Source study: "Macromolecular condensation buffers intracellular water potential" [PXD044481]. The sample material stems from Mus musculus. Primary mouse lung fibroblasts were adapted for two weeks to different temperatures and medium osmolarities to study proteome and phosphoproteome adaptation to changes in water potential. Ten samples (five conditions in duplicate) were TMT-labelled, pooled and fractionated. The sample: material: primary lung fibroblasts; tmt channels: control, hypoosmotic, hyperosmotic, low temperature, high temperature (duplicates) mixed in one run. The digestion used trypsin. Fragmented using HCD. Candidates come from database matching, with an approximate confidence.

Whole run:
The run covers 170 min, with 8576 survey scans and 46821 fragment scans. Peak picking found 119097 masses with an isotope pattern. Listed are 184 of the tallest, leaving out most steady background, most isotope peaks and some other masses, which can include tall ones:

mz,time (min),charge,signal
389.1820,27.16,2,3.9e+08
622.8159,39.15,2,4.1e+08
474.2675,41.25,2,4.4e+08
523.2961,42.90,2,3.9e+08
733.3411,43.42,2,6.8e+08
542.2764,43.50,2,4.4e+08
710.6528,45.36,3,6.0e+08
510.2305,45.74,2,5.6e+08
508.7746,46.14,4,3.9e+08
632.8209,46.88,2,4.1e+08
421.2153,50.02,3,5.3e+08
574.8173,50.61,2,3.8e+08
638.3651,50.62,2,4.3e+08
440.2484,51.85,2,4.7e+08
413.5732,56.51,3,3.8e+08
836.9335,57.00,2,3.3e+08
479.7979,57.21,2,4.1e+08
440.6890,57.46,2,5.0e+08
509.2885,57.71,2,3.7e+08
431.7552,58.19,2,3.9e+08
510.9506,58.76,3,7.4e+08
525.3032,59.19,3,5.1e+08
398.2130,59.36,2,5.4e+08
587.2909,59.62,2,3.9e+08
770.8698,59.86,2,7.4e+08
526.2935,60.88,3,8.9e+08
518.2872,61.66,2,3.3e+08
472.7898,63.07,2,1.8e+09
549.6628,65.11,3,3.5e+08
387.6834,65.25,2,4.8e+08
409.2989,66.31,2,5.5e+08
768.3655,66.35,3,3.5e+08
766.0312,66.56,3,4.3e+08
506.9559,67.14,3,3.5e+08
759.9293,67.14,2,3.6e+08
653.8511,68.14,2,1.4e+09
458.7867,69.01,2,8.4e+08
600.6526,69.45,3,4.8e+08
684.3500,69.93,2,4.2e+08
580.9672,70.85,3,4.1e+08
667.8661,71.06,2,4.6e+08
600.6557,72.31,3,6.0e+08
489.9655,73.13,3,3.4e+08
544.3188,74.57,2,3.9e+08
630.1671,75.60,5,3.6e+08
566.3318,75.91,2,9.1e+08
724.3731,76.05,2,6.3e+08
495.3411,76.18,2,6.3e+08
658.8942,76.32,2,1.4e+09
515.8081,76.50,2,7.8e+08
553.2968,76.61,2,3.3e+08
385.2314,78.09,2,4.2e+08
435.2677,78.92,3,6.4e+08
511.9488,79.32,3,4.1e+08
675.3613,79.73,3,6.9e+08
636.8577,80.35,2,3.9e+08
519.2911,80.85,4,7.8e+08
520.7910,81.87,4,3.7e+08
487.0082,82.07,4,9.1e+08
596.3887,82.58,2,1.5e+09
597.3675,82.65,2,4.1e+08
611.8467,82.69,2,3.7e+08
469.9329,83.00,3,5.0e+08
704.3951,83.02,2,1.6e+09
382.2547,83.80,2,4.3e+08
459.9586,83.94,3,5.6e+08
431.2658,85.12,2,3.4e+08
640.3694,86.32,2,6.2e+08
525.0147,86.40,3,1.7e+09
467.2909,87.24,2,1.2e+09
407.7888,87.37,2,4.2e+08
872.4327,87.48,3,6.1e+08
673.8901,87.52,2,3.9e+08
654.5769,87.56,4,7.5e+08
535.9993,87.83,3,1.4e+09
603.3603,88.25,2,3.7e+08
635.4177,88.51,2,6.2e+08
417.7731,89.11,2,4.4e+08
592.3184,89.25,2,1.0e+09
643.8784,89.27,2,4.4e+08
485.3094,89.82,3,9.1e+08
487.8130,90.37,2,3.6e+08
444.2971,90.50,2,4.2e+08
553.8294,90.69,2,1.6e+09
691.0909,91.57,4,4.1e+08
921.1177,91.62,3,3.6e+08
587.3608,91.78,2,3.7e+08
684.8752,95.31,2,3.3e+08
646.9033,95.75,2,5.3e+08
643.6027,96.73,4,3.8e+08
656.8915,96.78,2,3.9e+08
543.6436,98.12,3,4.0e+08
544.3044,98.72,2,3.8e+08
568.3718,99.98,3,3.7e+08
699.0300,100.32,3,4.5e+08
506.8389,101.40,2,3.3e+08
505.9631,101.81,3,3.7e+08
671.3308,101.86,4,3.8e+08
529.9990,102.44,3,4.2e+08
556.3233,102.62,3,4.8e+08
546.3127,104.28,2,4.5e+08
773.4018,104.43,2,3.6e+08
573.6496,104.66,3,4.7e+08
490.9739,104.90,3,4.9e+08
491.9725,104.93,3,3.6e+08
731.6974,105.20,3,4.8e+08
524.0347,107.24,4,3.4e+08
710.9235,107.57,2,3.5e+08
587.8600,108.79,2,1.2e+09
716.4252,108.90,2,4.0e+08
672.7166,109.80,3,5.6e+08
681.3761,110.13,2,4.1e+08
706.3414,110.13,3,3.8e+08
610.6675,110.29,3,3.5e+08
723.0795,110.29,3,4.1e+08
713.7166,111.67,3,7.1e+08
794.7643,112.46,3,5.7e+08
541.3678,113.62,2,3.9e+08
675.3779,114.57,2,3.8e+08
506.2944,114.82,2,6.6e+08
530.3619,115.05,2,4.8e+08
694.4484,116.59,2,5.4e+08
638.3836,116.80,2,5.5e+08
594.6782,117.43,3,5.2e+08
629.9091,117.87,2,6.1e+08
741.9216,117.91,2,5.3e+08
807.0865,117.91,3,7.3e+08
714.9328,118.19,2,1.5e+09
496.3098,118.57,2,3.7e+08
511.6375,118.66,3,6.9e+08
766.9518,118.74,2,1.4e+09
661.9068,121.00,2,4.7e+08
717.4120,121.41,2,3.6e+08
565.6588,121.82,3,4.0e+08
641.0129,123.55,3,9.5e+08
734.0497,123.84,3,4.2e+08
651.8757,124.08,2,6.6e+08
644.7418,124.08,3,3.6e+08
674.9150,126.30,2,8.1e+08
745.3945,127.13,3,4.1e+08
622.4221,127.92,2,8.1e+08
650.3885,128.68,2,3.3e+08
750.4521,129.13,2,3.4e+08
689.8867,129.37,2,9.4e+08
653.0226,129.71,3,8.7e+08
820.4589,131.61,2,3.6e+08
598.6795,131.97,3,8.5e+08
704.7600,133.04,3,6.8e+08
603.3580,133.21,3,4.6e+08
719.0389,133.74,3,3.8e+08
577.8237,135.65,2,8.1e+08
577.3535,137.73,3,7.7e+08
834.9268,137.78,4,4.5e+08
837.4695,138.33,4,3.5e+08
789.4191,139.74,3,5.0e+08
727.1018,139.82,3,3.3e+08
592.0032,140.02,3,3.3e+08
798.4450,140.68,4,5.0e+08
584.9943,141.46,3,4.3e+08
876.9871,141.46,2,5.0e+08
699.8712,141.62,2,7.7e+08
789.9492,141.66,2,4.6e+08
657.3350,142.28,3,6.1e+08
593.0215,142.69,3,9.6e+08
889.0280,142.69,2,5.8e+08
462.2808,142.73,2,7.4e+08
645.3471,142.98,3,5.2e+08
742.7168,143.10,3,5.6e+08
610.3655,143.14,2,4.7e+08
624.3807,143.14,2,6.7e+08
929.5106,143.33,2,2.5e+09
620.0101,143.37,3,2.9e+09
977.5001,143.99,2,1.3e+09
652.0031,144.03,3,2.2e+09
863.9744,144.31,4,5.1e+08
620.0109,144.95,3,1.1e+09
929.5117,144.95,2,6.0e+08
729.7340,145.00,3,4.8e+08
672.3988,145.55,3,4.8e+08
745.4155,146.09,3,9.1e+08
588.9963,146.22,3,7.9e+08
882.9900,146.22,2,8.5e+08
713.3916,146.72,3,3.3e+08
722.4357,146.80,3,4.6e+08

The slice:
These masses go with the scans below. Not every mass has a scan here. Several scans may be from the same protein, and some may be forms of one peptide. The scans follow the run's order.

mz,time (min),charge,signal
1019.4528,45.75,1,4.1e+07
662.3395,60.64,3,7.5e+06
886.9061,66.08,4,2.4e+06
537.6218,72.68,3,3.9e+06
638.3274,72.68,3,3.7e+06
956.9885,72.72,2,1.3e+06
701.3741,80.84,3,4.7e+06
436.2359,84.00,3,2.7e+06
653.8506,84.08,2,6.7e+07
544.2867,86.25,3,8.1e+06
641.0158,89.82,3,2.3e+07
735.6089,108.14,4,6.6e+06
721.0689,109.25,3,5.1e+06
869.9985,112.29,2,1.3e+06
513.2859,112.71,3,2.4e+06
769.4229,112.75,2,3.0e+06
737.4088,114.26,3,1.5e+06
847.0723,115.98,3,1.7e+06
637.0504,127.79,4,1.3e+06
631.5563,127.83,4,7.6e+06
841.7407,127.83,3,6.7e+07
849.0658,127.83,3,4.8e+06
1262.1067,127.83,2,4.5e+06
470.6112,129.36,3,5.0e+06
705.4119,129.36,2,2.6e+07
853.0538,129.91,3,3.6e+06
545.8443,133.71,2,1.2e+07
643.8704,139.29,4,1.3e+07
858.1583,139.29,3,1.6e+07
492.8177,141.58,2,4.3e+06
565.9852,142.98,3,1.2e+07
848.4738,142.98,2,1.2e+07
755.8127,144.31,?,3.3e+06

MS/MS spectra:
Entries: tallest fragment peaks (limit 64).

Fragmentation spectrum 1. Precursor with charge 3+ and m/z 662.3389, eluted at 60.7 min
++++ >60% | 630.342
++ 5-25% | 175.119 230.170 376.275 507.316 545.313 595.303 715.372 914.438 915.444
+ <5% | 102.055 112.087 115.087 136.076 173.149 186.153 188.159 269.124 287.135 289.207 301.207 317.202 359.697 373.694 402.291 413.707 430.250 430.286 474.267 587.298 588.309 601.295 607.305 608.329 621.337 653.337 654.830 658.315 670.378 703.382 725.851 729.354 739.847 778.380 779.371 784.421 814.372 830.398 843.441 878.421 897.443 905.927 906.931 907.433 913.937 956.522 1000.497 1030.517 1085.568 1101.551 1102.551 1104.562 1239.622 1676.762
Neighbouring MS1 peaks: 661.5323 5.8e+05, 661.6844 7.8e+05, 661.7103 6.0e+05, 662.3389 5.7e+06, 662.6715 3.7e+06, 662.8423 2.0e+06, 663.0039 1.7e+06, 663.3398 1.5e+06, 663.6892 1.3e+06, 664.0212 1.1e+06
Call: [+229.1629]-AEC[+57.0215]RPAASENYMK[+229.1629], near certain
Explained peaks: 376.28 [y1], 507.32 [y2], 670.38 [y3], 784.42 [y4], 1000.50 [y6], 1239.62 [y9], 778.38 [y11++], 301.21 [b1], 430.25 [b2], 373.69 [b4++], 843.44 [b5], 601.30 [b9++], 658.32 [b10++], 739.85 [b11++], 729.35 [b4-NH3], 413.71 [b5-NH3++], 897.44 [b6-NH3], 102.06 [immonium E], 112.09 [immonium R-NH3], 136.08 [immonium Y], 230.17 [tag ion]

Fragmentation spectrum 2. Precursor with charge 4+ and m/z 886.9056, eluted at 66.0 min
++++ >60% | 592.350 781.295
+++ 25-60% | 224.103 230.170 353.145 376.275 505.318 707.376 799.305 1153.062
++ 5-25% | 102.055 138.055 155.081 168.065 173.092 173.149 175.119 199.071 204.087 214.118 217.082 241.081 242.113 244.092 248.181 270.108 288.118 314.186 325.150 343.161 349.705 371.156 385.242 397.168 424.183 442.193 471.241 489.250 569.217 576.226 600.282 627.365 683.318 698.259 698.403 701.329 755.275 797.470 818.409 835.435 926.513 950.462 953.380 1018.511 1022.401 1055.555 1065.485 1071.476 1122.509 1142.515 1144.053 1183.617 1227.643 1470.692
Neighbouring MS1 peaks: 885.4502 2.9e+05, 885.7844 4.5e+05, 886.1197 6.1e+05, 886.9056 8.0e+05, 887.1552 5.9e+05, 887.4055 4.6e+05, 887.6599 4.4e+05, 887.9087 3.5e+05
Call: [+229.1629]-S[+79.9663]GDETPGSEAPGDK[+229.1629]AVEEQGDDQDSEK[+229.1629], near certain
Explained peaks: 376.28 [y1], 505.32 [y2], 592.35 [y3], 707.38 [y4], 835.44 [y5], 950.46 [y6], 1065.49 [y7], 1122.51 [y8], 1018.51 [y14++], 1153.06 [y17++], 397.17 [b1], 569.22 [b3], 698.26 [b4], 799.31 [b5], 953.38 [b7], 818.41 [y5-NH3], 1144.05 [y17-H2O++], 471.24 [b3-H3PO4], 600.28 [b4-H3PO4], 701.33 [b5-H3PO4], 781.30 [b5-H2O], 1022.40 [b8-H2O], 1071.48 [b9-H3PO4], 1142.52 [b10-H3PO4], 155.08 [int. PG], 199.07 [int. SE-H2O], 217.08 [int. SE], 224.10 [int. PGS-H2O], 242.11 [int. PGS], 244.09 [int. DQ], 270.11 [int. PGD], 288.12 [int. SEA], 343.16 [int. TPGS], 371.16 [int. PGSE], 442.19 [int. PGSEA], 627.37 [int. PGDK[+229.1629]], 698.40 [int. PGDK[+229.1629]A], 797.47 [int. PGDK[+229.1629]AV], 102.06 [immonium E], 230.17 [tag ion]

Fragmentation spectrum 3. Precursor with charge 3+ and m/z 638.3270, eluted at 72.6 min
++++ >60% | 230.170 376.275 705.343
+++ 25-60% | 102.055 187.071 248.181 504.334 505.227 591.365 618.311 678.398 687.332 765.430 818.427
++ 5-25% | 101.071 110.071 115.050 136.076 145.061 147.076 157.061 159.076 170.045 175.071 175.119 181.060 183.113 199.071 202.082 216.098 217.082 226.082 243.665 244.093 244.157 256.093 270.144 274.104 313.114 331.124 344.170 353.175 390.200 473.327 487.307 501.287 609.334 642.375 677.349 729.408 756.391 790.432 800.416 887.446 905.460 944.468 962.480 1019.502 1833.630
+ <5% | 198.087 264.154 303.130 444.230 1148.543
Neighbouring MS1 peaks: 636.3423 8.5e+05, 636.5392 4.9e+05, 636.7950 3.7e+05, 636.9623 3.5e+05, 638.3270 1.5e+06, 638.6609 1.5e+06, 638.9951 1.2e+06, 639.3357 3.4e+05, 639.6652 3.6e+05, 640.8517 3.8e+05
Call: [+229.1629]-C[+57.0215]DLSLSGGESSSQK[+229.1629], near certain
Explained peaks: 376.28 [y1], 504.33 [y2], 591.37 [y3], 678.40 [y4], 765.43 [y5], 390.20 [b1], 505.23 [b2], 618.31 [b3], 705.34 [b4], 818.43 [b5], 905.46 [b6], 962.48 [b7], 1019.50 [b8], 1148.54 [b9], 487.31 [y2-NH3], 244.16 [y2-NH3++], 687.33 [b4-H2O], 800.42 [b5-H2O], 887.45 [b6-H2O], 944.47 [b7-H2O], 677.35 [a4], 790.43 [a5], 115.05 [int. GG], 145.06 [int. SG], 147.08 [int. SS-CO], 157.06 [int. SS-H2O], 159.08 [int. GE-CO], 175.07 [int. SS], 187.07 [int. GE], 198.09 [int. SQ-H2O], 199.07 [int. ES-H2O], 202.08 [int. SGG], 216.10 [int. SQ], 217.08 [int. ES], 226.08 [int. GGE-H2O], 244.09 [int. GGE], 256.09 [int. GES-H2O], 274.10 [int. GES], 303.13 [int. SSQ], 331.12 [int. SGGE], 101.07 [immonium Q], 102.06 [immonium E], 230.17 [tag ion]

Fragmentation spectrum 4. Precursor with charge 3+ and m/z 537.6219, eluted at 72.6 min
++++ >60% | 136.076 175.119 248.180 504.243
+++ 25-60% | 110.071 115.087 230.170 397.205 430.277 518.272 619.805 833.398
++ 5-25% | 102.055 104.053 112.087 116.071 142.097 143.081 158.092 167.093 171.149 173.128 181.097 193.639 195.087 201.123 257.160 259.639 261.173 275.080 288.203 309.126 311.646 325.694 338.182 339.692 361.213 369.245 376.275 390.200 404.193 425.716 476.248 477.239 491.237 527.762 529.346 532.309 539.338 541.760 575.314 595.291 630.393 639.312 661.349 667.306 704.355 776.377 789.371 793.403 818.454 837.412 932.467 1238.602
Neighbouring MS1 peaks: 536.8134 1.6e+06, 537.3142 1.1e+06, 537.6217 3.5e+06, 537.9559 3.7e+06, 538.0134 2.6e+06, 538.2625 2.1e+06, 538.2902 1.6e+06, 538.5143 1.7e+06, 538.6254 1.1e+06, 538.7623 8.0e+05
Call: [+229.1629]-RYEDGMTVGVVR, near certain
Explained peaks: 175.12 [y1], 430.28 [y4], 529.35 [y5], 630.39 [y6], 818.45 [y8], 193.64 [b1++], 339.69 [b3++], 793.40 [b4], 397.21 [b4++], 425.72 [b5++], 491.24 [b6++], 541.76 [b7++], 1238.60 [b9], 619.81 [b9++], 158.09 [y1-NH3], 257.16 [y2-NH3], 532.31 [b2-NH3], 661.35 [b3-NH3], 776.38 [b4-NH3], 833.40 [b5-NH3], 173.13 [int. TV-CO], 201.12 [int. TV], 102.06 [immonium E], 104.05 [immonium M], 112.09 [immonium R-NH3], 136.08 [immonium Y], 230.17 [tag ion]

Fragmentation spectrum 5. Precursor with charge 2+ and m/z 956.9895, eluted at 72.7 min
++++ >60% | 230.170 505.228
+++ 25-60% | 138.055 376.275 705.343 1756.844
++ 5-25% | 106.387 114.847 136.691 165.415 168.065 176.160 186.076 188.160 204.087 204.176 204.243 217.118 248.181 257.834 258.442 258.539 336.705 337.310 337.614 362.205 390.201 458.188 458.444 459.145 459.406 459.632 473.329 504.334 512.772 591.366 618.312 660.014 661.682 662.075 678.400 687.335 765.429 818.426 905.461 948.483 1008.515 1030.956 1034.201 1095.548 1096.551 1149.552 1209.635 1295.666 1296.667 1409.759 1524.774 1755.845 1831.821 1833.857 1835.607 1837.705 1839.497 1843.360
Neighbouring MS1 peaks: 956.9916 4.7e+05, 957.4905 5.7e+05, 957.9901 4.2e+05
The same neutral mass as scan 3, at another charge and at about the same time. Shared peaks include that scan's b4, b5, b6, y1, y2, y3, y4 and y5.
Call: [+229.1629]-C[+57.0215]DLSLSGGESSSQK[+229.1629], near certain
Explained peaks: 376.28 [y1], 504.33 [y2], 591.37 [y3], 678.40 [y4], 765.43 [y5], 1008.52 [y8], 1095.55 [y9], 1295.67 [y11], 390.20 [b1], 505.23 [b2], 618.31 [b3], 705.34 [b4], 818.43 [b5], 905.46 [b6], 687.34 [b4-H2O], 362.21 [a1], 230.17 [tag ion], 1096.55 [y9 isotope]

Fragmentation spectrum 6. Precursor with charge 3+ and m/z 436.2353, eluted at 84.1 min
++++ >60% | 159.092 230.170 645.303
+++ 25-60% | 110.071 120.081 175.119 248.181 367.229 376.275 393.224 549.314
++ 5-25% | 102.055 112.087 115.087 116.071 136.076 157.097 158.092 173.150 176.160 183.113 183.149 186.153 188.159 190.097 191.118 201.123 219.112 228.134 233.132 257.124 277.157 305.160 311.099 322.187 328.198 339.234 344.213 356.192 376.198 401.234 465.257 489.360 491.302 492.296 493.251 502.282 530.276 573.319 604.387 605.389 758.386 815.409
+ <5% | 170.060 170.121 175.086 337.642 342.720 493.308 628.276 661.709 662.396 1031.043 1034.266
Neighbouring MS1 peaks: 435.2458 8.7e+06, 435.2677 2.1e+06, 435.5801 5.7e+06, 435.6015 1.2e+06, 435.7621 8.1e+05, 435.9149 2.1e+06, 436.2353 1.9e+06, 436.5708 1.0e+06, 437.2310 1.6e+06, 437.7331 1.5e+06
Call: [+229.1629]-NGEDLGVAFR, near certain
Explained peaks: 175.12 [y1], 322.19 [y2], 393.22 [y3], 492.30 [y4], 549.31 [y5], 662.40 [y6], 344.21 [b1], 401.23 [b2], 530.28 [b3], 645.30 [b4], 758.39 [b5], 815.41 [b6], 158.09 [y1-NH3], 305.16 [y2-NH3], 376.20 [y3-NH3], 628.28 [b4-NH3], 502.28 [a3], 157.10 [int. GV], 191.12 [int. AF-CO], 219.11 [int. AF], 228.13 [int. GVA], 102.06 [immonium E], 112.09 [immonium R-NH3], 120.08 [immonium F], 230.17 [tag ion]

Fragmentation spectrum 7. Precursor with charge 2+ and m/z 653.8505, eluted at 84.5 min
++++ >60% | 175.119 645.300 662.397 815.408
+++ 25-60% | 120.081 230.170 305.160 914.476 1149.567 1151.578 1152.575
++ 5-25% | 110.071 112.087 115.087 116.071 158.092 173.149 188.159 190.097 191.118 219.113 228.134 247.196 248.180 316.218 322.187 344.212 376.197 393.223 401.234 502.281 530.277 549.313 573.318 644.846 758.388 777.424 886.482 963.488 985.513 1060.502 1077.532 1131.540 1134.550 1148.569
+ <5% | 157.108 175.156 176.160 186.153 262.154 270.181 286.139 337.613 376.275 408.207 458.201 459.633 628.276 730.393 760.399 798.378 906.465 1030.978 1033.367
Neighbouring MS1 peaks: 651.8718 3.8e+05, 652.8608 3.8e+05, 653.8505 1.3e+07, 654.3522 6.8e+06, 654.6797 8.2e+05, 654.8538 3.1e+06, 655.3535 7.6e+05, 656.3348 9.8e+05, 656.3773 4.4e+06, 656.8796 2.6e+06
The same neutral mass as scan 6, at another charge and at about the same time. Recurring here: that scan's b4, b5, b6, y1, y2, y3, y5 and y6.
Call: [+229.1629]-NGEDLGVAFR, near certain
Explained peaks: 175.12 [y1], 322.19 [y2], 393.22 [y3], 549.31 [y5], 662.40 [y6], 777.42 [y7], 906.47 [y8], 963.49 [y9], 344.21 [b1], 401.23 [b2], 530.28 [b3], 645.30 [b4], 758.39 [b5], 815.41 [b6], 914.48 [b7], 985.51 [b8], 157.11 [y1-H2O], 158.09 [y1-NH3], 305.16 [y2-NH3], 376.20 [y3-NH3], 760.40 [y7-NH3], 628.28 [b4-NH3], 798.38 [b6-NH3], 316.22 [a1], 502.28 [a3], 730.39 [a5], 886.48 [a7], 644.85 [precursor-H2O++], 191.12 [int. AF-CO], 219.11 [int. AF], 228.13 [int. GVA], 270.18 [int. LGV], 286.14 [int. DLG], 112.09 [immonium R-NH3], 120.08 [immonium F], 230.17 [tag ion]

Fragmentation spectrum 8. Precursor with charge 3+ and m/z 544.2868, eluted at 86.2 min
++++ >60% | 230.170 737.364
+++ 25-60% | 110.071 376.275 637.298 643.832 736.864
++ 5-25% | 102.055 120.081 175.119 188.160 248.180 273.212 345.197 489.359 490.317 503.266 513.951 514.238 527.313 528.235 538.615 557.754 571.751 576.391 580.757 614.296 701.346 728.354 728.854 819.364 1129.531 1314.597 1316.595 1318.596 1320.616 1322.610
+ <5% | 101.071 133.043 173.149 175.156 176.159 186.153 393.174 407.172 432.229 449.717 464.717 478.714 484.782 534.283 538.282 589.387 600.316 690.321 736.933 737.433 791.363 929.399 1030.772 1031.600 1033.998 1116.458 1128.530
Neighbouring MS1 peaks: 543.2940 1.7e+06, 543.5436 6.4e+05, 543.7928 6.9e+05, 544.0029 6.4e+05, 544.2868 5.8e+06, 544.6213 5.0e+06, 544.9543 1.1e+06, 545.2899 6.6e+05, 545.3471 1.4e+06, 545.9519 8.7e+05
Call: [+229.1629]-DSAC[+57.0215]QLESLK[+229.1629], carrying a sodium ion in place of a proton (+21.982 Da) at an undetermined site, very likely
Explained peaks: 376.28 [y1], 489.36 [y2], 576.39 [y3], 484.78 [y6++], 600.32 [y8++], 643.83 [y9++], 345.20 [b1], 432.23 [b2], 503.27 [b3], 538.28 [precursor-H2O+++], 538.62 [precursor-NH3+++], 393.17 [int. QLE[+21.9819]], 101.07 [immonium Q], 133.04 [immonium C(cam)], 230.17 [tag ion]

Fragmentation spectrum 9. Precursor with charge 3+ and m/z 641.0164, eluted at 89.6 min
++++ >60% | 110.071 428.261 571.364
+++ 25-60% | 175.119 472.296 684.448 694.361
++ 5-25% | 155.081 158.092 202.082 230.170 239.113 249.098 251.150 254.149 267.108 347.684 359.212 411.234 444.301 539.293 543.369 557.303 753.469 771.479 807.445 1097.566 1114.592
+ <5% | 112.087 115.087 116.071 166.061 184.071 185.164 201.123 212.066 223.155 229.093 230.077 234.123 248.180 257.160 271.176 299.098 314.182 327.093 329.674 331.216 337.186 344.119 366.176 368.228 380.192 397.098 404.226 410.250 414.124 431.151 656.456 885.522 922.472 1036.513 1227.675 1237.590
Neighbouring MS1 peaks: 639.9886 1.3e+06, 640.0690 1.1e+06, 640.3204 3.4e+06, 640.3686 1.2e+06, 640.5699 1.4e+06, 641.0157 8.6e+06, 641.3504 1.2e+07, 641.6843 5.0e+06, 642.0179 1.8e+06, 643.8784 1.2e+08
Call: [+229.1629]-ELVLSNNDLHEPGVR, near certain
Explained peaks: 175.12 [y1], 428.26 [y4], 557.30 [y5], 694.36 [y6], 347.68 [y6++], 807.45 [y7], 404.23 [y7++], 922.47 [y8], 1036.51 [y9], 1237.59 [y11], 359.21 [b1], 472.30 [b2], 571.36 [b3], 684.45 [b4], 771.48 [b5], 885.52 [b6], 1114.59 [b8], 1227.68 [b9], 158.09 [y1-NH3], 257.16 [y2-NH3], 314.18 [y3-NH3], 410.25 [y4-H2O], 411.23 [y4-NH3], 539.29 [y5-H2O], 753.47 [b5-H2O], 1097.57 [b8-NH3], 331.22 [a1], 444.30 [a2], 543.37 [a3], 656.46 [a4], 155.08 [int. PG], 184.07 [int. SN-H2O], 201.12 [int. LS], 202.08 [int. SN], 223.16 [int. LH-CO], 229.09 [int. NN], 230.08 [int. ND], 239.11 [int. HE-CO], 249.10 [int. HE-H2O], 251.15 [int. LH], 254.15 [int. PGV], 267.11 [int. HE], 344.12 [int. NND], 366.18 [int. DLH], 380.19 [int. LHE], 431.15 [int. SNND], 110.07 [immonium H], 112.09 [immonium R-NH3], 230.17 [tag ion]

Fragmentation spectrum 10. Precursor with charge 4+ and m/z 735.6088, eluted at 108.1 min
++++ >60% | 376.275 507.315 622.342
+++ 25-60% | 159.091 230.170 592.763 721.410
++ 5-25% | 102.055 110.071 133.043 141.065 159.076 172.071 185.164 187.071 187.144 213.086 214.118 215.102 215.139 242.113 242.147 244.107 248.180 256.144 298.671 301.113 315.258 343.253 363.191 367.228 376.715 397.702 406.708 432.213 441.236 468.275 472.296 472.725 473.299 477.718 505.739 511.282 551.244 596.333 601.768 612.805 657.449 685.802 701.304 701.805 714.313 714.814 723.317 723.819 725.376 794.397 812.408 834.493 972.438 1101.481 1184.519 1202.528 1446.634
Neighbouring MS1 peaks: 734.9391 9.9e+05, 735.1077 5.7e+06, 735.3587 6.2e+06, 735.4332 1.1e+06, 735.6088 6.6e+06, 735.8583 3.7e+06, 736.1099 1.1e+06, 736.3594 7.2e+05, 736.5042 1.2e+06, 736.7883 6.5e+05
Call: [+229.1629]-HTQESC[+57.0215]ETWGVNGETGTLVDMK[+229.1629] selected as M+2, very likely; alternatively [+229.1629]-HTQESC[+57.0215]ETWGVN[+0.9840]GETGTLVDMK[+229.1629] selected as M+1, long shot
Deamidation and a 13C precursor both add about 1 Da.
Explained peaks (first sequence): 376.28 [y1], 507.32 [y2], 622.34 [y3], 721.41 [y4], 834.49 [y5], 367.23 [b1], 468.28 [b2], 596.33 [b3], 298.67 [b3++], 725.38 [b4], 363.19 [b4++], 812.41 [b5], 406.71 [b5++], 972.44 [b6], 1101.48 [b7], 551.24 [b7++], 1202.53 [b8], 601.77 [b8++], 723.32 [b10++], 794.40 [b5-H2O], 397.70 [b5-H2O++], 477.72 [b6-H2O++], 1184.52 [b8-H2O], 592.76 [b8-H2O++], 685.80 [b9-H2O++], 714.31 [b10-H2O++], 141.07 [int. TG-H2O], 159.08 [int. TG], 172.07 [int. NG], 187.07 [int. GE], 187.14 [int. TL-CO], 214.12 [int. VN], 215.10 [int. VD], 215.14 [int. TL], 244.11 [int. WG], 301.11 [int. NGE], 102.06 [immonium E], 110.07 [immonium H], 133.04 [immonium C(cam)], 159.09 [immonium W], 230.17 [tag ion], 714.81 [b10-H2O++ isotope], 723.82 [b10++ isotope]

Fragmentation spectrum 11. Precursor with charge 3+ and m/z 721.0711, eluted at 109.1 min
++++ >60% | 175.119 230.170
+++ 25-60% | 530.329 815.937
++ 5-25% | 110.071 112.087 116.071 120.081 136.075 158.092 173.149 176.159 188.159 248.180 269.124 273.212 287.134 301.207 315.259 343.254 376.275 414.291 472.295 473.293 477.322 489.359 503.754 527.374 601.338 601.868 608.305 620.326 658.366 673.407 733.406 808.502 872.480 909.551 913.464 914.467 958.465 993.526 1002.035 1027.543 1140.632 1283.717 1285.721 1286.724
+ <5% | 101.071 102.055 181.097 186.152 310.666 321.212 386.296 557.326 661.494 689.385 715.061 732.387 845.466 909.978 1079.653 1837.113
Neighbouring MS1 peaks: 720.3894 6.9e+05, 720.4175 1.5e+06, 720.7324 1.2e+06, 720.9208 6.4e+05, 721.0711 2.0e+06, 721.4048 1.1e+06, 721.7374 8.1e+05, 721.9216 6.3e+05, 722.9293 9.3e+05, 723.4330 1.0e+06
Call: [+229.1629]-IEEQNDK[+229.1629]ISDLIER selected as M+1, near certain
Explained peaks: 175.12 [y1], 530.33 [y4], 732.39 [y6], 845.47 [y7], 601.87 [y8++], 343.25 [b1], 472.30 [b2], 601.34 [b3], 958.47 [b6], 658.37 [b7++], 815.94 [b10++], 872.48 [b11++], 158.09 [y1-NH3], 287.13 [y2-NH3], 315.26 [a1], 715.06 [precursor-NH3+++], 673.41 [int. DK[+229.1629]IS], 101.07 [immonium Q], 102.06 [immonium E], 112.09 [immonium R-NH3], 230.17 [tag ion]

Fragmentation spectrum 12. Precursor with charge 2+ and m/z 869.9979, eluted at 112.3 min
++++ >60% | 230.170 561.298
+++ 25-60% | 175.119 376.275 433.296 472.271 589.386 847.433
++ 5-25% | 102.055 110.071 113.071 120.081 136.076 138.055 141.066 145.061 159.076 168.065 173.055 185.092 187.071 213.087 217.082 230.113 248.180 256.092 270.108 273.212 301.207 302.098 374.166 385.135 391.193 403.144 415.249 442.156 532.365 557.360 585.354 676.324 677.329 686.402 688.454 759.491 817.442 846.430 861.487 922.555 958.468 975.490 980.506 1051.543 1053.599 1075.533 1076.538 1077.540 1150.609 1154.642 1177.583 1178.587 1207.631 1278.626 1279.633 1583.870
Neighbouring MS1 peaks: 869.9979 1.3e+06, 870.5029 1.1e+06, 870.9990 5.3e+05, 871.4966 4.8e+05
Call: [+229.1629]-ANGITMYAVGVGK[+229.1629], near certain
Explained peaks: 376.28 [y1], 433.30 [y2], 532.37 [y3], 589.39 [y4], 688.45 [y5], 759.49 [y6], 922.56 [y7], 1053.60 [y8], 1154.64 [y9], 301.21 [b1], 415.25 [b2], 472.27 [b3], 585.35 [b4], 686.40 [b5], 817.44 [b6], 980.51 [b7], 1051.54 [b8], 1150.61 [b9], 1207.63 [b10], 273.21 [a1], 557.36 [a4], 861.49 [precursor-NH3++], 136.08 [immonium Y], 230.17 [tag ion]

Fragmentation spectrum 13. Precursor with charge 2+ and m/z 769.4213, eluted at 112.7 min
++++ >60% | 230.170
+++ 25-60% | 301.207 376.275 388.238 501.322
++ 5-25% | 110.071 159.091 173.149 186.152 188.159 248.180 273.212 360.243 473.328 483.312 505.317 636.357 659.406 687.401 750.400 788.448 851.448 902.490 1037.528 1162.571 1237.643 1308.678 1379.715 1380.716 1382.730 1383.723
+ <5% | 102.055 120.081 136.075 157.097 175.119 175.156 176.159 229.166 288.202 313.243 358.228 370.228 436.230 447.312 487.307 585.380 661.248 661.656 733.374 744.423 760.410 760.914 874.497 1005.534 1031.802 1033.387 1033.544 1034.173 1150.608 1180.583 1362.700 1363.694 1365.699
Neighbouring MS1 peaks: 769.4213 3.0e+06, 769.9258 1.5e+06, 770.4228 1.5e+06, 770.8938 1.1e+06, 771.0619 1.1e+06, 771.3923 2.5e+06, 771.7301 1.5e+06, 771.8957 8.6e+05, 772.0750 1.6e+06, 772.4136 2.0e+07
Call: [+229.1629]-ASLWTNMEK[+229.1629], very likely
Explained peaks: 376.28 [y1], 505.32 [y2], 636.36 [y3], 750.40 [y4], 851.45 [y5], 1037.53 [y6], 1150.61 [y7], 1237.64 [y8], 301.21 [b1], 388.24 [b2], 501.32 [b3], 687.40 [b4], 788.45 [b5], 902.49 [b6], 1162.57 [b8], 487.31 [y2-H2O], 733.37 [y4-NH3], 370.23 [b2-H2O], 483.31 [b3-H2O], 273.21 [a1], 360.24 [a2], 473.33 [a3], 659.41 [a4], 874.50 [a6], 760.91 [precursor-NH3++], 102.06 [immonium E], 159.09 [immonium W], 230.17 [tag ion]

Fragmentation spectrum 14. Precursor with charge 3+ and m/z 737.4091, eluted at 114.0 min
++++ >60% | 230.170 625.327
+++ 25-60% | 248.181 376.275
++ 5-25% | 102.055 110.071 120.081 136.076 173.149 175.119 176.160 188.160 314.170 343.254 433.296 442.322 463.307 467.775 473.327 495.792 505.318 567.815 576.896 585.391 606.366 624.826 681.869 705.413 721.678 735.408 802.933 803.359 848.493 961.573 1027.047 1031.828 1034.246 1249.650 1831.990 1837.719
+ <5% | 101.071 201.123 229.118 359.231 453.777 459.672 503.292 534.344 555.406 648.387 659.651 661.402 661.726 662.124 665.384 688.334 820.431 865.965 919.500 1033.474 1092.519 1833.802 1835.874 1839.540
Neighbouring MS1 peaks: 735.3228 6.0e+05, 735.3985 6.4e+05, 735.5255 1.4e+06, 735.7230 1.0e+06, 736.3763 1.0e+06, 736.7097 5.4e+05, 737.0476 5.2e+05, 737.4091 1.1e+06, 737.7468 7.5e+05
Call: [+229.1629]-MK[+229.1629]SEAEDILETEK[+229.1629], near certain
Explained peaks: 376.28 [y1], 505.32 [y2], 606.37 [y3], 735.41 [y4], 848.49 [y5], 961.57 [y6], 467.78 [b4++], 503.29 [b5++], 567.82 [b6++], 1249.65 [b7], 625.33 [b7++], 681.87 [b8++], 802.93 [b10++], 1831.99 [y12-H2O], 201.12 [int. DI-CO], 229.12 [int. DI], 102.06 [immonium E], 230.17 [tag ion]

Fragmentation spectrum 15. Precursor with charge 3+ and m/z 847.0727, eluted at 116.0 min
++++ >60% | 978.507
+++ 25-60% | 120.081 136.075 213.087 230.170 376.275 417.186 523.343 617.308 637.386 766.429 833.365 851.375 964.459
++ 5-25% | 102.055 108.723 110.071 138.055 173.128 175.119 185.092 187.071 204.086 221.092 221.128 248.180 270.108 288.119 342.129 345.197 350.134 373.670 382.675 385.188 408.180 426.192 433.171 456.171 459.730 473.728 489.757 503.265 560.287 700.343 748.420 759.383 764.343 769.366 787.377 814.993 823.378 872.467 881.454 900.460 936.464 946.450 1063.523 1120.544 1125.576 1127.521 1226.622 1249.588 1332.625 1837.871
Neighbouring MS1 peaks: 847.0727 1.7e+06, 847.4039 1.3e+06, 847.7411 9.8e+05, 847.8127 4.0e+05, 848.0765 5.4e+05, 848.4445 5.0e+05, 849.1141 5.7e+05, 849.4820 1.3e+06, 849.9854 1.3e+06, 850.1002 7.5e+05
Call: [+229.1629]-DGTGGM[+15.9949]SIYGETFPDENFK[+229.1629], near certain
Explained peaks: 376.28 [y1], 523.34 [y2], 637.39 [y3], 766.43 [y4], 881.45 [y5], 978.51 [y6], 489.76 [y6++], 1125.58 [y7], 1226.62 [y8], 345.20 [b1], 503.27 [b3], 560.29 [b4], 617.31 [b5], 764.34 [b6], 851.38 [b7], 964.46 [b8], 1127.52 [b9], 748.42 [y4-H2O], 700.34 [b6-CH4SO], 787.38 [b7-CH4SO], 833.37 [b7-H2O], 900.46 [b8-CH4SO], 946.45 [b8-H2O], 1063.52 [b9-CH4SO], 1120.54 [b10-CH4SO], 1249.59 [b11-CH4SO], 823.38 [a7], 936.46 [a8], 185.09 [int. PD-CO], 187.07 [int. GE], 213.09 [int. PD], 221.09 [int. YG], 270.11 [int. GET-H2O], 288.12 [int. GET], 342.13 [int. PDE], 350.13 [int. YGE], 456.17 [int. PDEN], 102.06 [immonium E], 120.08 [immonium F], 136.08 [immonium Y], 230.17 [tag ion]

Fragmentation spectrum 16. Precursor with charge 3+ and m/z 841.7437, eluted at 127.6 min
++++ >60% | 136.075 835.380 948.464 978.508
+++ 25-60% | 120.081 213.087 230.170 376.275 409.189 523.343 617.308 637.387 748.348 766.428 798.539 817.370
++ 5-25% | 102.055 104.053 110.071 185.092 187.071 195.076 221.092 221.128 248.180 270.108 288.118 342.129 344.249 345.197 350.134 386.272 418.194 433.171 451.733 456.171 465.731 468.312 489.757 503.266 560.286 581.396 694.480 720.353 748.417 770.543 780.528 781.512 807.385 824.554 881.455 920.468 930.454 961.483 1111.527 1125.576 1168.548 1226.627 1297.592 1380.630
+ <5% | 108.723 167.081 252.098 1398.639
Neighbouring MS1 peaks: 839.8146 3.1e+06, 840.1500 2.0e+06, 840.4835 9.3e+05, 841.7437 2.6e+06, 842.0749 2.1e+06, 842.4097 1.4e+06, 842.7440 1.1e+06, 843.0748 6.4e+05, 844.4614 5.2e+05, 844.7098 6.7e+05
Against scan 15, this peptide measures about 15.99 Da lighter. Shared peaks include scan 15's y2, y3, y4, y5, y6, y6++, y7 and y8. Shifted by that mass: that scan's b6 to 748.35, b7 to 835.38, b8 to 948.46, b9 to 1111.53.
Call: [+229.1629]-DGTGGMSIYGETFPDENFK[+229.1629], near certain
Explained peaks: 376.28 [y1], 523.34 [y2], 637.39 [y3], 766.43 [y4], 881.46 [y5], 978.51 [y6], 489.76 [y6++], 1125.58 [y7], 1226.63 [y8], 345.20 [b1], 503.27 [b3], 560.29 [b4], 617.31 [b5], 748.35 [b6], 835.38 [b7], 948.46 [b8], 1111.53 [b9], 1168.55 [b10], 1297.59 [b11], 1398.64 [b12], 748.42 [y4-H2O], 961.48 [y6-NH3], 817.37 [b7-H2O], 930.45 [b8-H2O], 1380.63 [b12-H2O], 720.35 [a6], 807.39 [a7], 920.47 [a8], 185.09 [int. PD-CO], 187.07 [int. GE], 213.09 [int. PD], 221.09 [int. YG], 270.11 [int. GET-H2O], 288.12 [int. GET], 342.13 [int. PDE], 350.13 [int. YGE], 456.17 [int. PDEN], 102.06 [immonium E], 104.05 [immonium M], 120.08 [immonium F], 136.08 [immonium Y], 230.17 [tag ion]

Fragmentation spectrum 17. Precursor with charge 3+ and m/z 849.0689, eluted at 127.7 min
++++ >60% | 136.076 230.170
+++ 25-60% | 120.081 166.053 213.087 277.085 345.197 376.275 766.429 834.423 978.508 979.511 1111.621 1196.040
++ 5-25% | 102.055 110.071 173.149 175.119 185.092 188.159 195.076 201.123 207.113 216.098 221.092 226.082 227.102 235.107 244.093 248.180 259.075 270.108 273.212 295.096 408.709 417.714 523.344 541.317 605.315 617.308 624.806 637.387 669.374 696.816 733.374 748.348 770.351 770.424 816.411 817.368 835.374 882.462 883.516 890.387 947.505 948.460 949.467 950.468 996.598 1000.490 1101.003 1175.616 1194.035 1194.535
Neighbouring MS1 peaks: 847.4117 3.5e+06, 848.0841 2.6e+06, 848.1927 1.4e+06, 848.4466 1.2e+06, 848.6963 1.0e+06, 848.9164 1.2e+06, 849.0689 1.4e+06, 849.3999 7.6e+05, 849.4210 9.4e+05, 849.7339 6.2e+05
Compared with scan 16, this peptide measures about 21.98 Da heavier. The peaks in common include that scan's b6, b7, b8, y1, y2, y3, y4 and y6.
Call: [+229.1629]-DGTGGMSIYGETFPDENFK[+229.1629] with a sodium ion in place of a proton (+21.982 Da); the site is not settled, very likely
Explained peaks: 376.28 [y1], 523.34 [y2], 637.39 [y3], 766.43 [y4], 978.51 [y6], 1101.00 [y18++], 345.20 [b1], 617.31 [b5], 748.35 [b6], 835.37 [b7], 948.46 [b8], 817.37 [b7-H2O], 216.10 [int. GTG], 102.06 [immonium E], 120.08 [immonium F], 136.08 [immonium Y], 230.17 [tag ion], 949.47 [b8 isotope], 950.47 [b8 2nd isotope], 979.51 [y6 isotope]

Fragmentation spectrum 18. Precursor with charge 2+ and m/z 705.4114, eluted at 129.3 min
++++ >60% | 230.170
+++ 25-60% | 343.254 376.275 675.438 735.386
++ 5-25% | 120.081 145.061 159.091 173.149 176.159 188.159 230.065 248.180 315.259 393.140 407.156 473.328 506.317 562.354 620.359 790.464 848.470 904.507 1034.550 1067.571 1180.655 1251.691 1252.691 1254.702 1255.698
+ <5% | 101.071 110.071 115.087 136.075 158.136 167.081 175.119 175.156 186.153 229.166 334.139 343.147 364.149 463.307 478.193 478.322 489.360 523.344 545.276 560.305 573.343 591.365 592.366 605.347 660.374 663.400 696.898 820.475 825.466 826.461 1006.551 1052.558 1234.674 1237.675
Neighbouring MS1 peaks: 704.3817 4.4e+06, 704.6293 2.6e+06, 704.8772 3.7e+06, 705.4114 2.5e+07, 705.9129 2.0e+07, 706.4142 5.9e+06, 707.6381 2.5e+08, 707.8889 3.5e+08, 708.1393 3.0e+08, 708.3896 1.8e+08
Call: [+229.1629]-LYNDLWK[+229.1629], near certain
Explained peaks: 376.28 [y1], 562.35 [y2], 675.44 [y3], 790.46 [y4], 904.51 [y5], 1067.57 [y6], 343.25 [b1], 506.32 [b2], 620.36 [b3], 735.39 [b4], 848.47 [b5], 1034.55 [b6], 315.26 [a1], 478.32 [a2], 592.37 [a3], 820.48 [a5], 1006.55 [a6], 696.90 [precursor-NH3++], 393.14 [int. YND], 136.08 [immonium Y], 159.09 [immonium W], 230.17 [tag ion]

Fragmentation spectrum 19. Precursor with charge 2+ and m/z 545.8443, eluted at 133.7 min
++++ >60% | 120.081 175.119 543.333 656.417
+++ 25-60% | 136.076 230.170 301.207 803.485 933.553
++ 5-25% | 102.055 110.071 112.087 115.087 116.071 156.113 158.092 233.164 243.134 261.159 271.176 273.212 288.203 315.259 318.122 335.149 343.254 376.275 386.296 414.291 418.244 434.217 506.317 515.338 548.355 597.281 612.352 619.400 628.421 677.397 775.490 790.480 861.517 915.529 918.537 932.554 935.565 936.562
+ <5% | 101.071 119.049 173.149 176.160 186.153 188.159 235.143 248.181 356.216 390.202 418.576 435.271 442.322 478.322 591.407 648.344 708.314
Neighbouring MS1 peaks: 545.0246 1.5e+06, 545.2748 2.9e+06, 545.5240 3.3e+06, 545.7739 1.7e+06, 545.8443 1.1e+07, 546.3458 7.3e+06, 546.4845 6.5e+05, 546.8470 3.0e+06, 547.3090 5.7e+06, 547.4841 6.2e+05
Call: [+229.1629]-AIELFIR, near certain
Explained peaks: 175.12 [y1], 288.20 [y2], 435.27 [y3], 548.36 [y4], 677.40 [y5], 790.48 [y6], 301.21 [b1], 414.29 [b2], 543.33 [b3], 656.42 [b4], 803.49 [b5], 158.09 [y1-NH3], 271.18 [y2-NH3], 418.24 [y3-NH3], 273.21 [a1], 386.30 [a2], 515.34 [a3], 628.42 [a4], 775.49 [a5], 233.16 [int. LF-CO], 243.13 [int. IE], 261.16 [int. LF], 356.22 [int. IEL], 390.20 [int. ELF], 102.06 [immonium E], 112.09 [immonium R-NH3], 120.08 [immonium F], 230.17 [tag ion]

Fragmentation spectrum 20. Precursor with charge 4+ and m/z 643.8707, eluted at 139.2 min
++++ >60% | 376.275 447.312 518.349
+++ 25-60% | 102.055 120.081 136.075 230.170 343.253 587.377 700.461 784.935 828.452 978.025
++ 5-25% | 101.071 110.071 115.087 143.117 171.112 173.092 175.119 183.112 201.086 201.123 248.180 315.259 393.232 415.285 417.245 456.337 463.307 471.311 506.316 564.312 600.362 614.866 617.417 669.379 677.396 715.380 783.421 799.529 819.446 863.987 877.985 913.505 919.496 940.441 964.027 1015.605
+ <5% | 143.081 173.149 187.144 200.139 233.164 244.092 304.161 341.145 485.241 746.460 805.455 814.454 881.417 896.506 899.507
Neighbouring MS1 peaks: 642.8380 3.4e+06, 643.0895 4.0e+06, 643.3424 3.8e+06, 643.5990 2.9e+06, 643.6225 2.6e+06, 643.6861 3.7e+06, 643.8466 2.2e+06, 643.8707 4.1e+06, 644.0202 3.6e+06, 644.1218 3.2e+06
Call: [+229.1629]-IIMIVTDGRPQDSVAEVAAK[+229.1629] selected as M+1, near certain
Explained peaks: 376.28 [y1], 447.31 [y2], 518.35 [y3], 617.42 [y4], 746.46 [y5], 343.25 [b1], 456.34 [b2], 587.38 [b3], 700.46 [b4], 799.53 [b5], 1015.61 [b7], 614.87 [b9++], 784.94 [b12++], 828.45 [b13++], 877.99 [b14++], 913.51 [b15++], 978.03 [b16++], 819.45 [b13-H2O++], 315.26 [a1], 115.09 [int. AA-CO], 143.08 [int. AA], 143.12 [int. VA-CO], 171.11 [int. VA], 173.09 [int. AE-CO], 183.11 [int. VT-H2O], 201.09 [int. AE], 201.12 [int. VT], 244.09 [int. QD], 341.15 [int. PQD], 101.07 [immonium Q], 102.06 [immonium E], 230.17 [tag ion]

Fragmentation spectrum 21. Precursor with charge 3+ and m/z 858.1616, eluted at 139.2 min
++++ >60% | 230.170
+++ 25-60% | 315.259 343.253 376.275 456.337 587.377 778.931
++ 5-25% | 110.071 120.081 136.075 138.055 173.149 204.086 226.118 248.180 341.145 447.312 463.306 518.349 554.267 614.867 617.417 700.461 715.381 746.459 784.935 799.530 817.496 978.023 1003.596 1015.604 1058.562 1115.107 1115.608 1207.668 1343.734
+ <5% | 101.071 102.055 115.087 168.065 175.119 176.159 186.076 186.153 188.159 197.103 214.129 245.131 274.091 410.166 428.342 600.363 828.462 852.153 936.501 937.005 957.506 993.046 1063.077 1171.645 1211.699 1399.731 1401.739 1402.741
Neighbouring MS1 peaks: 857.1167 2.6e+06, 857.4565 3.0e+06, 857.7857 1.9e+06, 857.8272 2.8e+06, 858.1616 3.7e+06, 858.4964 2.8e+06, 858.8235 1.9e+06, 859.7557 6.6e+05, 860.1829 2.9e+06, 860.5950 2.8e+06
Call: [+229.1629]-IIMIVTDGRPQDSVAEVAAK[+229.1629] selected as M+1, near certain
Explained peaks: 376.28 [y1], 447.31 [y2], 518.35 [y3], 617.42 [y4], 746.46 [y5], 817.50 [y6], 1003.60 [y8], 1343.73 [y11], 778.93 [y13++], 936.50 [y16++], 993.05 [y17++], 1058.56 [y18++], 1115.11 [y19++], 343.25 [b1], 456.34 [b2], 587.38 [b3], 700.46 [b4], 799.53 [b5], 1015.60 [b7], 614.87 [b9++], 784.94 [b12++], 978.02 [b16++], 1063.08 [b18++], 1211.70 [b9-NH3], 315.26 [a1], 428.34 [a2], 852.15 [precursor-NH3+++], 214.13 [int. GR], 226.12 [int. PQ], 245.13 [int. IM], 341.15 [int. PQD], 101.07 [immonium Q], 102.06 [immonium E], 230.17 [tag ion], 937.01 [y16++ isotope], 1115.61 [y19++ isotope]

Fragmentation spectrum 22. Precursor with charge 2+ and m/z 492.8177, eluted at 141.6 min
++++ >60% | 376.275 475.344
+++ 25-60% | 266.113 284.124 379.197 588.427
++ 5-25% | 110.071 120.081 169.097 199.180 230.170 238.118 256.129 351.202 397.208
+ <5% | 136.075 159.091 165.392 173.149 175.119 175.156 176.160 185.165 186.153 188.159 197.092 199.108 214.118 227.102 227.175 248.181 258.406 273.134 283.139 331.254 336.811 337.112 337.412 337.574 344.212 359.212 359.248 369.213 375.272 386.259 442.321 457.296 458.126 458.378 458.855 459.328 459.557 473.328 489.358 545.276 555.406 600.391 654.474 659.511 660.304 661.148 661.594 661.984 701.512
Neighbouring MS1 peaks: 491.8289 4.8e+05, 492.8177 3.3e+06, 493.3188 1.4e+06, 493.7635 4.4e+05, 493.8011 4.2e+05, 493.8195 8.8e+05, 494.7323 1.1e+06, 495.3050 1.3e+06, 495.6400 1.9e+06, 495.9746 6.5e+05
Call: [+42.0106]-PGVTVLK[+229.1629], very likely
Explained peaks: 376.28 [y1], 489.36 [y2], 588.43 [y3], 197.09 [b2], 397.21 [b4], 359.25 [y1-NH3], 386.26 [y5-NH3++], 379.20 [b4-H2O], 169.10 [a2], 369.21 [a4], 230.17 [tag ion]

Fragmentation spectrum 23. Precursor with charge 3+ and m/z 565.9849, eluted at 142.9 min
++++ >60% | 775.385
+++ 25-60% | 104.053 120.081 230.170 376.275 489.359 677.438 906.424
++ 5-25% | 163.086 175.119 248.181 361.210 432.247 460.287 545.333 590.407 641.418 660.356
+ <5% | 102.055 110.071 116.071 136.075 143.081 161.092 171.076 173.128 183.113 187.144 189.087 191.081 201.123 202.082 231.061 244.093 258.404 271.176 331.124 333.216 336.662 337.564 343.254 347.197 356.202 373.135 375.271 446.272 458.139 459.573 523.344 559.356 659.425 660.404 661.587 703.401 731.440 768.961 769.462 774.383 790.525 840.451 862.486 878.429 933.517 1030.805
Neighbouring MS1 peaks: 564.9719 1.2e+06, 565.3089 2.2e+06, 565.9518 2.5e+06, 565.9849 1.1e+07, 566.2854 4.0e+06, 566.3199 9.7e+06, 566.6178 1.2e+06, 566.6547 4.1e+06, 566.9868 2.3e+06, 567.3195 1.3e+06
Call: [+229.1629]-MALDDMISTLK[+229.1629], near certain
Explained peaks: 376.28 [y1], 489.36 [y2], 590.41 [y3], 677.44 [y4], 790.53 [y5], 361.21 [b1], 432.25 [b2], 545.33 [b3], 660.36 [b4], 775.39 [b5], 906.42 [b6], 659.43 [y4-H2O], 333.22 [a1], 878.43 [a6], 161.09 [int. ST-CO], 171.08 [int. ST-H2O], 173.13 [int. IS-CO], 183.11 [int. IS-H2O], 189.09 [int. ST], 201.12 [int. IS], 231.06 [int. DD], 104.05 [immonium M], 230.17 [tag ion]

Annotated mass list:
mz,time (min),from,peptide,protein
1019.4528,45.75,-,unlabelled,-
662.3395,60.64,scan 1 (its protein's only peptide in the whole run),[+229.1629]-AEC[+57.0215]RPAASENYMK[+229.1629],Gtf2f2 (rests on one peptide)
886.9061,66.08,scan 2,[+229.1629]-S[+79.9663]GDETPGSEAPGDK[+229.1629]AVEEQGDDQDSEK[+229.1629],Hnrnpul2
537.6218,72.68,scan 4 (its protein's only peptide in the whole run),[+229.1629]-RYEDGMTVGVVR,Fbln1 (rests on one peptide)
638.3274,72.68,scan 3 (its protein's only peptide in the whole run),[+229.1629]-C[+57.0215]DLSLSGGESSSQK[+229.1629],Armt1 (rests on one peptide)
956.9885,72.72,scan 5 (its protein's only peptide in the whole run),[+229.1629]-C[+57.0215]DLSLSGGESSSQK[+229.1629],Armt1 (rests on one peptide)
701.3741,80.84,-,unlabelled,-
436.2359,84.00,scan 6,[+229.1629]-NGEDLGVAFR,Hnrnpul2
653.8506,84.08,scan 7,[+229.1629]-NGEDLGVAFR,Hnrnpul2
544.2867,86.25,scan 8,[+229.1629]-DSAC[+57.0215]QLESLK[+229.1629] with a sodium ion in place of a proton (+21.982 Da) (unlocalised),Rnh1
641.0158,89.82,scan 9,[+229.1629]-ELVLSNNDLHEPGVR,Rnh1
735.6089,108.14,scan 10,[+229.1629]-HTQESC[+57.0215]ETWGVNGETGTLVDMK[+229.1629] selected as M+2,Cct3
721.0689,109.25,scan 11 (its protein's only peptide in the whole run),[+229.1629]-IEEQNDK[+229.1629]ISDLIER selected as M+1,Fkbp15 (rests on one peptide)
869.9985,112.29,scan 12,[+229.1629]-ANGITMYAVGVGK[+229.1629],Matn2
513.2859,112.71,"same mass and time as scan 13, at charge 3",[+229.1629]-ASLWTNMEK[+229.1629],Cog5
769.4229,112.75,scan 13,[+229.1629]-ASLWTNMEK[+229.1629],Cog5
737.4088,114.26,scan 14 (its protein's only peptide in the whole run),[+229.1629]-MK[+229.1629]SEAEDILETEK[+229.1629],Plgrkt (rests on one peptide)
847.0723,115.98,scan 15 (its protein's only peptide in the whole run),[+229.1629]-DGTGGM[+15.9949]SIYGETFPDENFK[+229.1629],Ppic (rests on one peptide)
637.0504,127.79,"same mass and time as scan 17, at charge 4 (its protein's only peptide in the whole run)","[+229.1629]-DGTGGMSIYGETFPDENFK[+229.1629] plus a sodium ion in place of a proton (+21.982 Da), site not determined",Ppic (rests on one peptide)
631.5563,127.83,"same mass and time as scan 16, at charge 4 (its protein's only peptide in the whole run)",[+229.1629]-DGTGGMSIYGETFPDENFK[+229.1629],Ppic (rests on one peptide)
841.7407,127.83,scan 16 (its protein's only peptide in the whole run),[+229.1629]-DGTGGMSIYGETFPDENFK[+229.1629],Ppic (rests on one peptide)
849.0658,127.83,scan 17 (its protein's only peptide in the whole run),"[+229.1629]-DGTGGMSIYGETFPDENFK[+229.1629] plus a sodium ion in place of a proton (+21.982 Da), site not determined",Ppic (rests on one peptide)
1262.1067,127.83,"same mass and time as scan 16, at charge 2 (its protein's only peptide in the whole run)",[+229.1629]-DGTGGMSIYGETFPDENFK[+229.1629],Ppic (rests on one peptide)
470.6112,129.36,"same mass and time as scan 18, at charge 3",[+229.1629]-LYNDLWK[+229.1629],Cog5
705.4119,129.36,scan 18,[+229.1629]-LYNDLWK[+229.1629],Cog5
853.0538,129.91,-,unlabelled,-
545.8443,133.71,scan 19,[+229.1629]-AIELFIR,Cog5
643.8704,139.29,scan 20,[+229.1629]-IIMIVTDGRPQDSVAEVAAK[+229.1629] selected as M+1,Matn2
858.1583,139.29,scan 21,[+229.1629]-IIMIVTDGRPQDSVAEVAAK[+229.1629] selected as M+1,Matn2
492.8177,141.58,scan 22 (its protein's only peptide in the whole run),[+42.0106]-PGVTVLK[+229.1629],Mybpc3 (rests on one peptide)
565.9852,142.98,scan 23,[+229.1629]-MALDDMISTLK[+229.1629],Cct3
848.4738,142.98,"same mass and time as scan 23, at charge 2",[+229.1629]-MALDDMISTLK[+229.1629],Cct3
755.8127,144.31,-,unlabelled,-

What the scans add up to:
- Scans 2, 6 and 7: 2 peptides of Heterogeneous nuclear ribonucleoprotein U-like protein 2 (Hnrnpul2, Q00PI9). These scans cover residues 159-185 and 377-386 of its 745 residues.
- Scans 8 and 9: 2 peptides of Ribonuclease inhibitor (Rnh1, Q91VI7). These scans cover residues 169-183 and 191-200 of its 456 residues.
- Scans 10 and 23: 2 peptides of T-complex protein 1 subunit gamma (Cct3, P80318). These scans cover residues 128-138 and 470-491 of its 545 residues.
- Scans 12, 20 and 21: 2 peptides of Matrilin-2 (Matn2, O08746). These scans cover residues 164-183 and 784-796 of its 956 residues.
- Scans 13, 18 and 19: 3 peptides of Conserved oligomeric Golgi complex subunit 5 (Cog5, Q8C0L8). These scans cover residues 297-305, 388-394 and 669-675 of its 829 residues.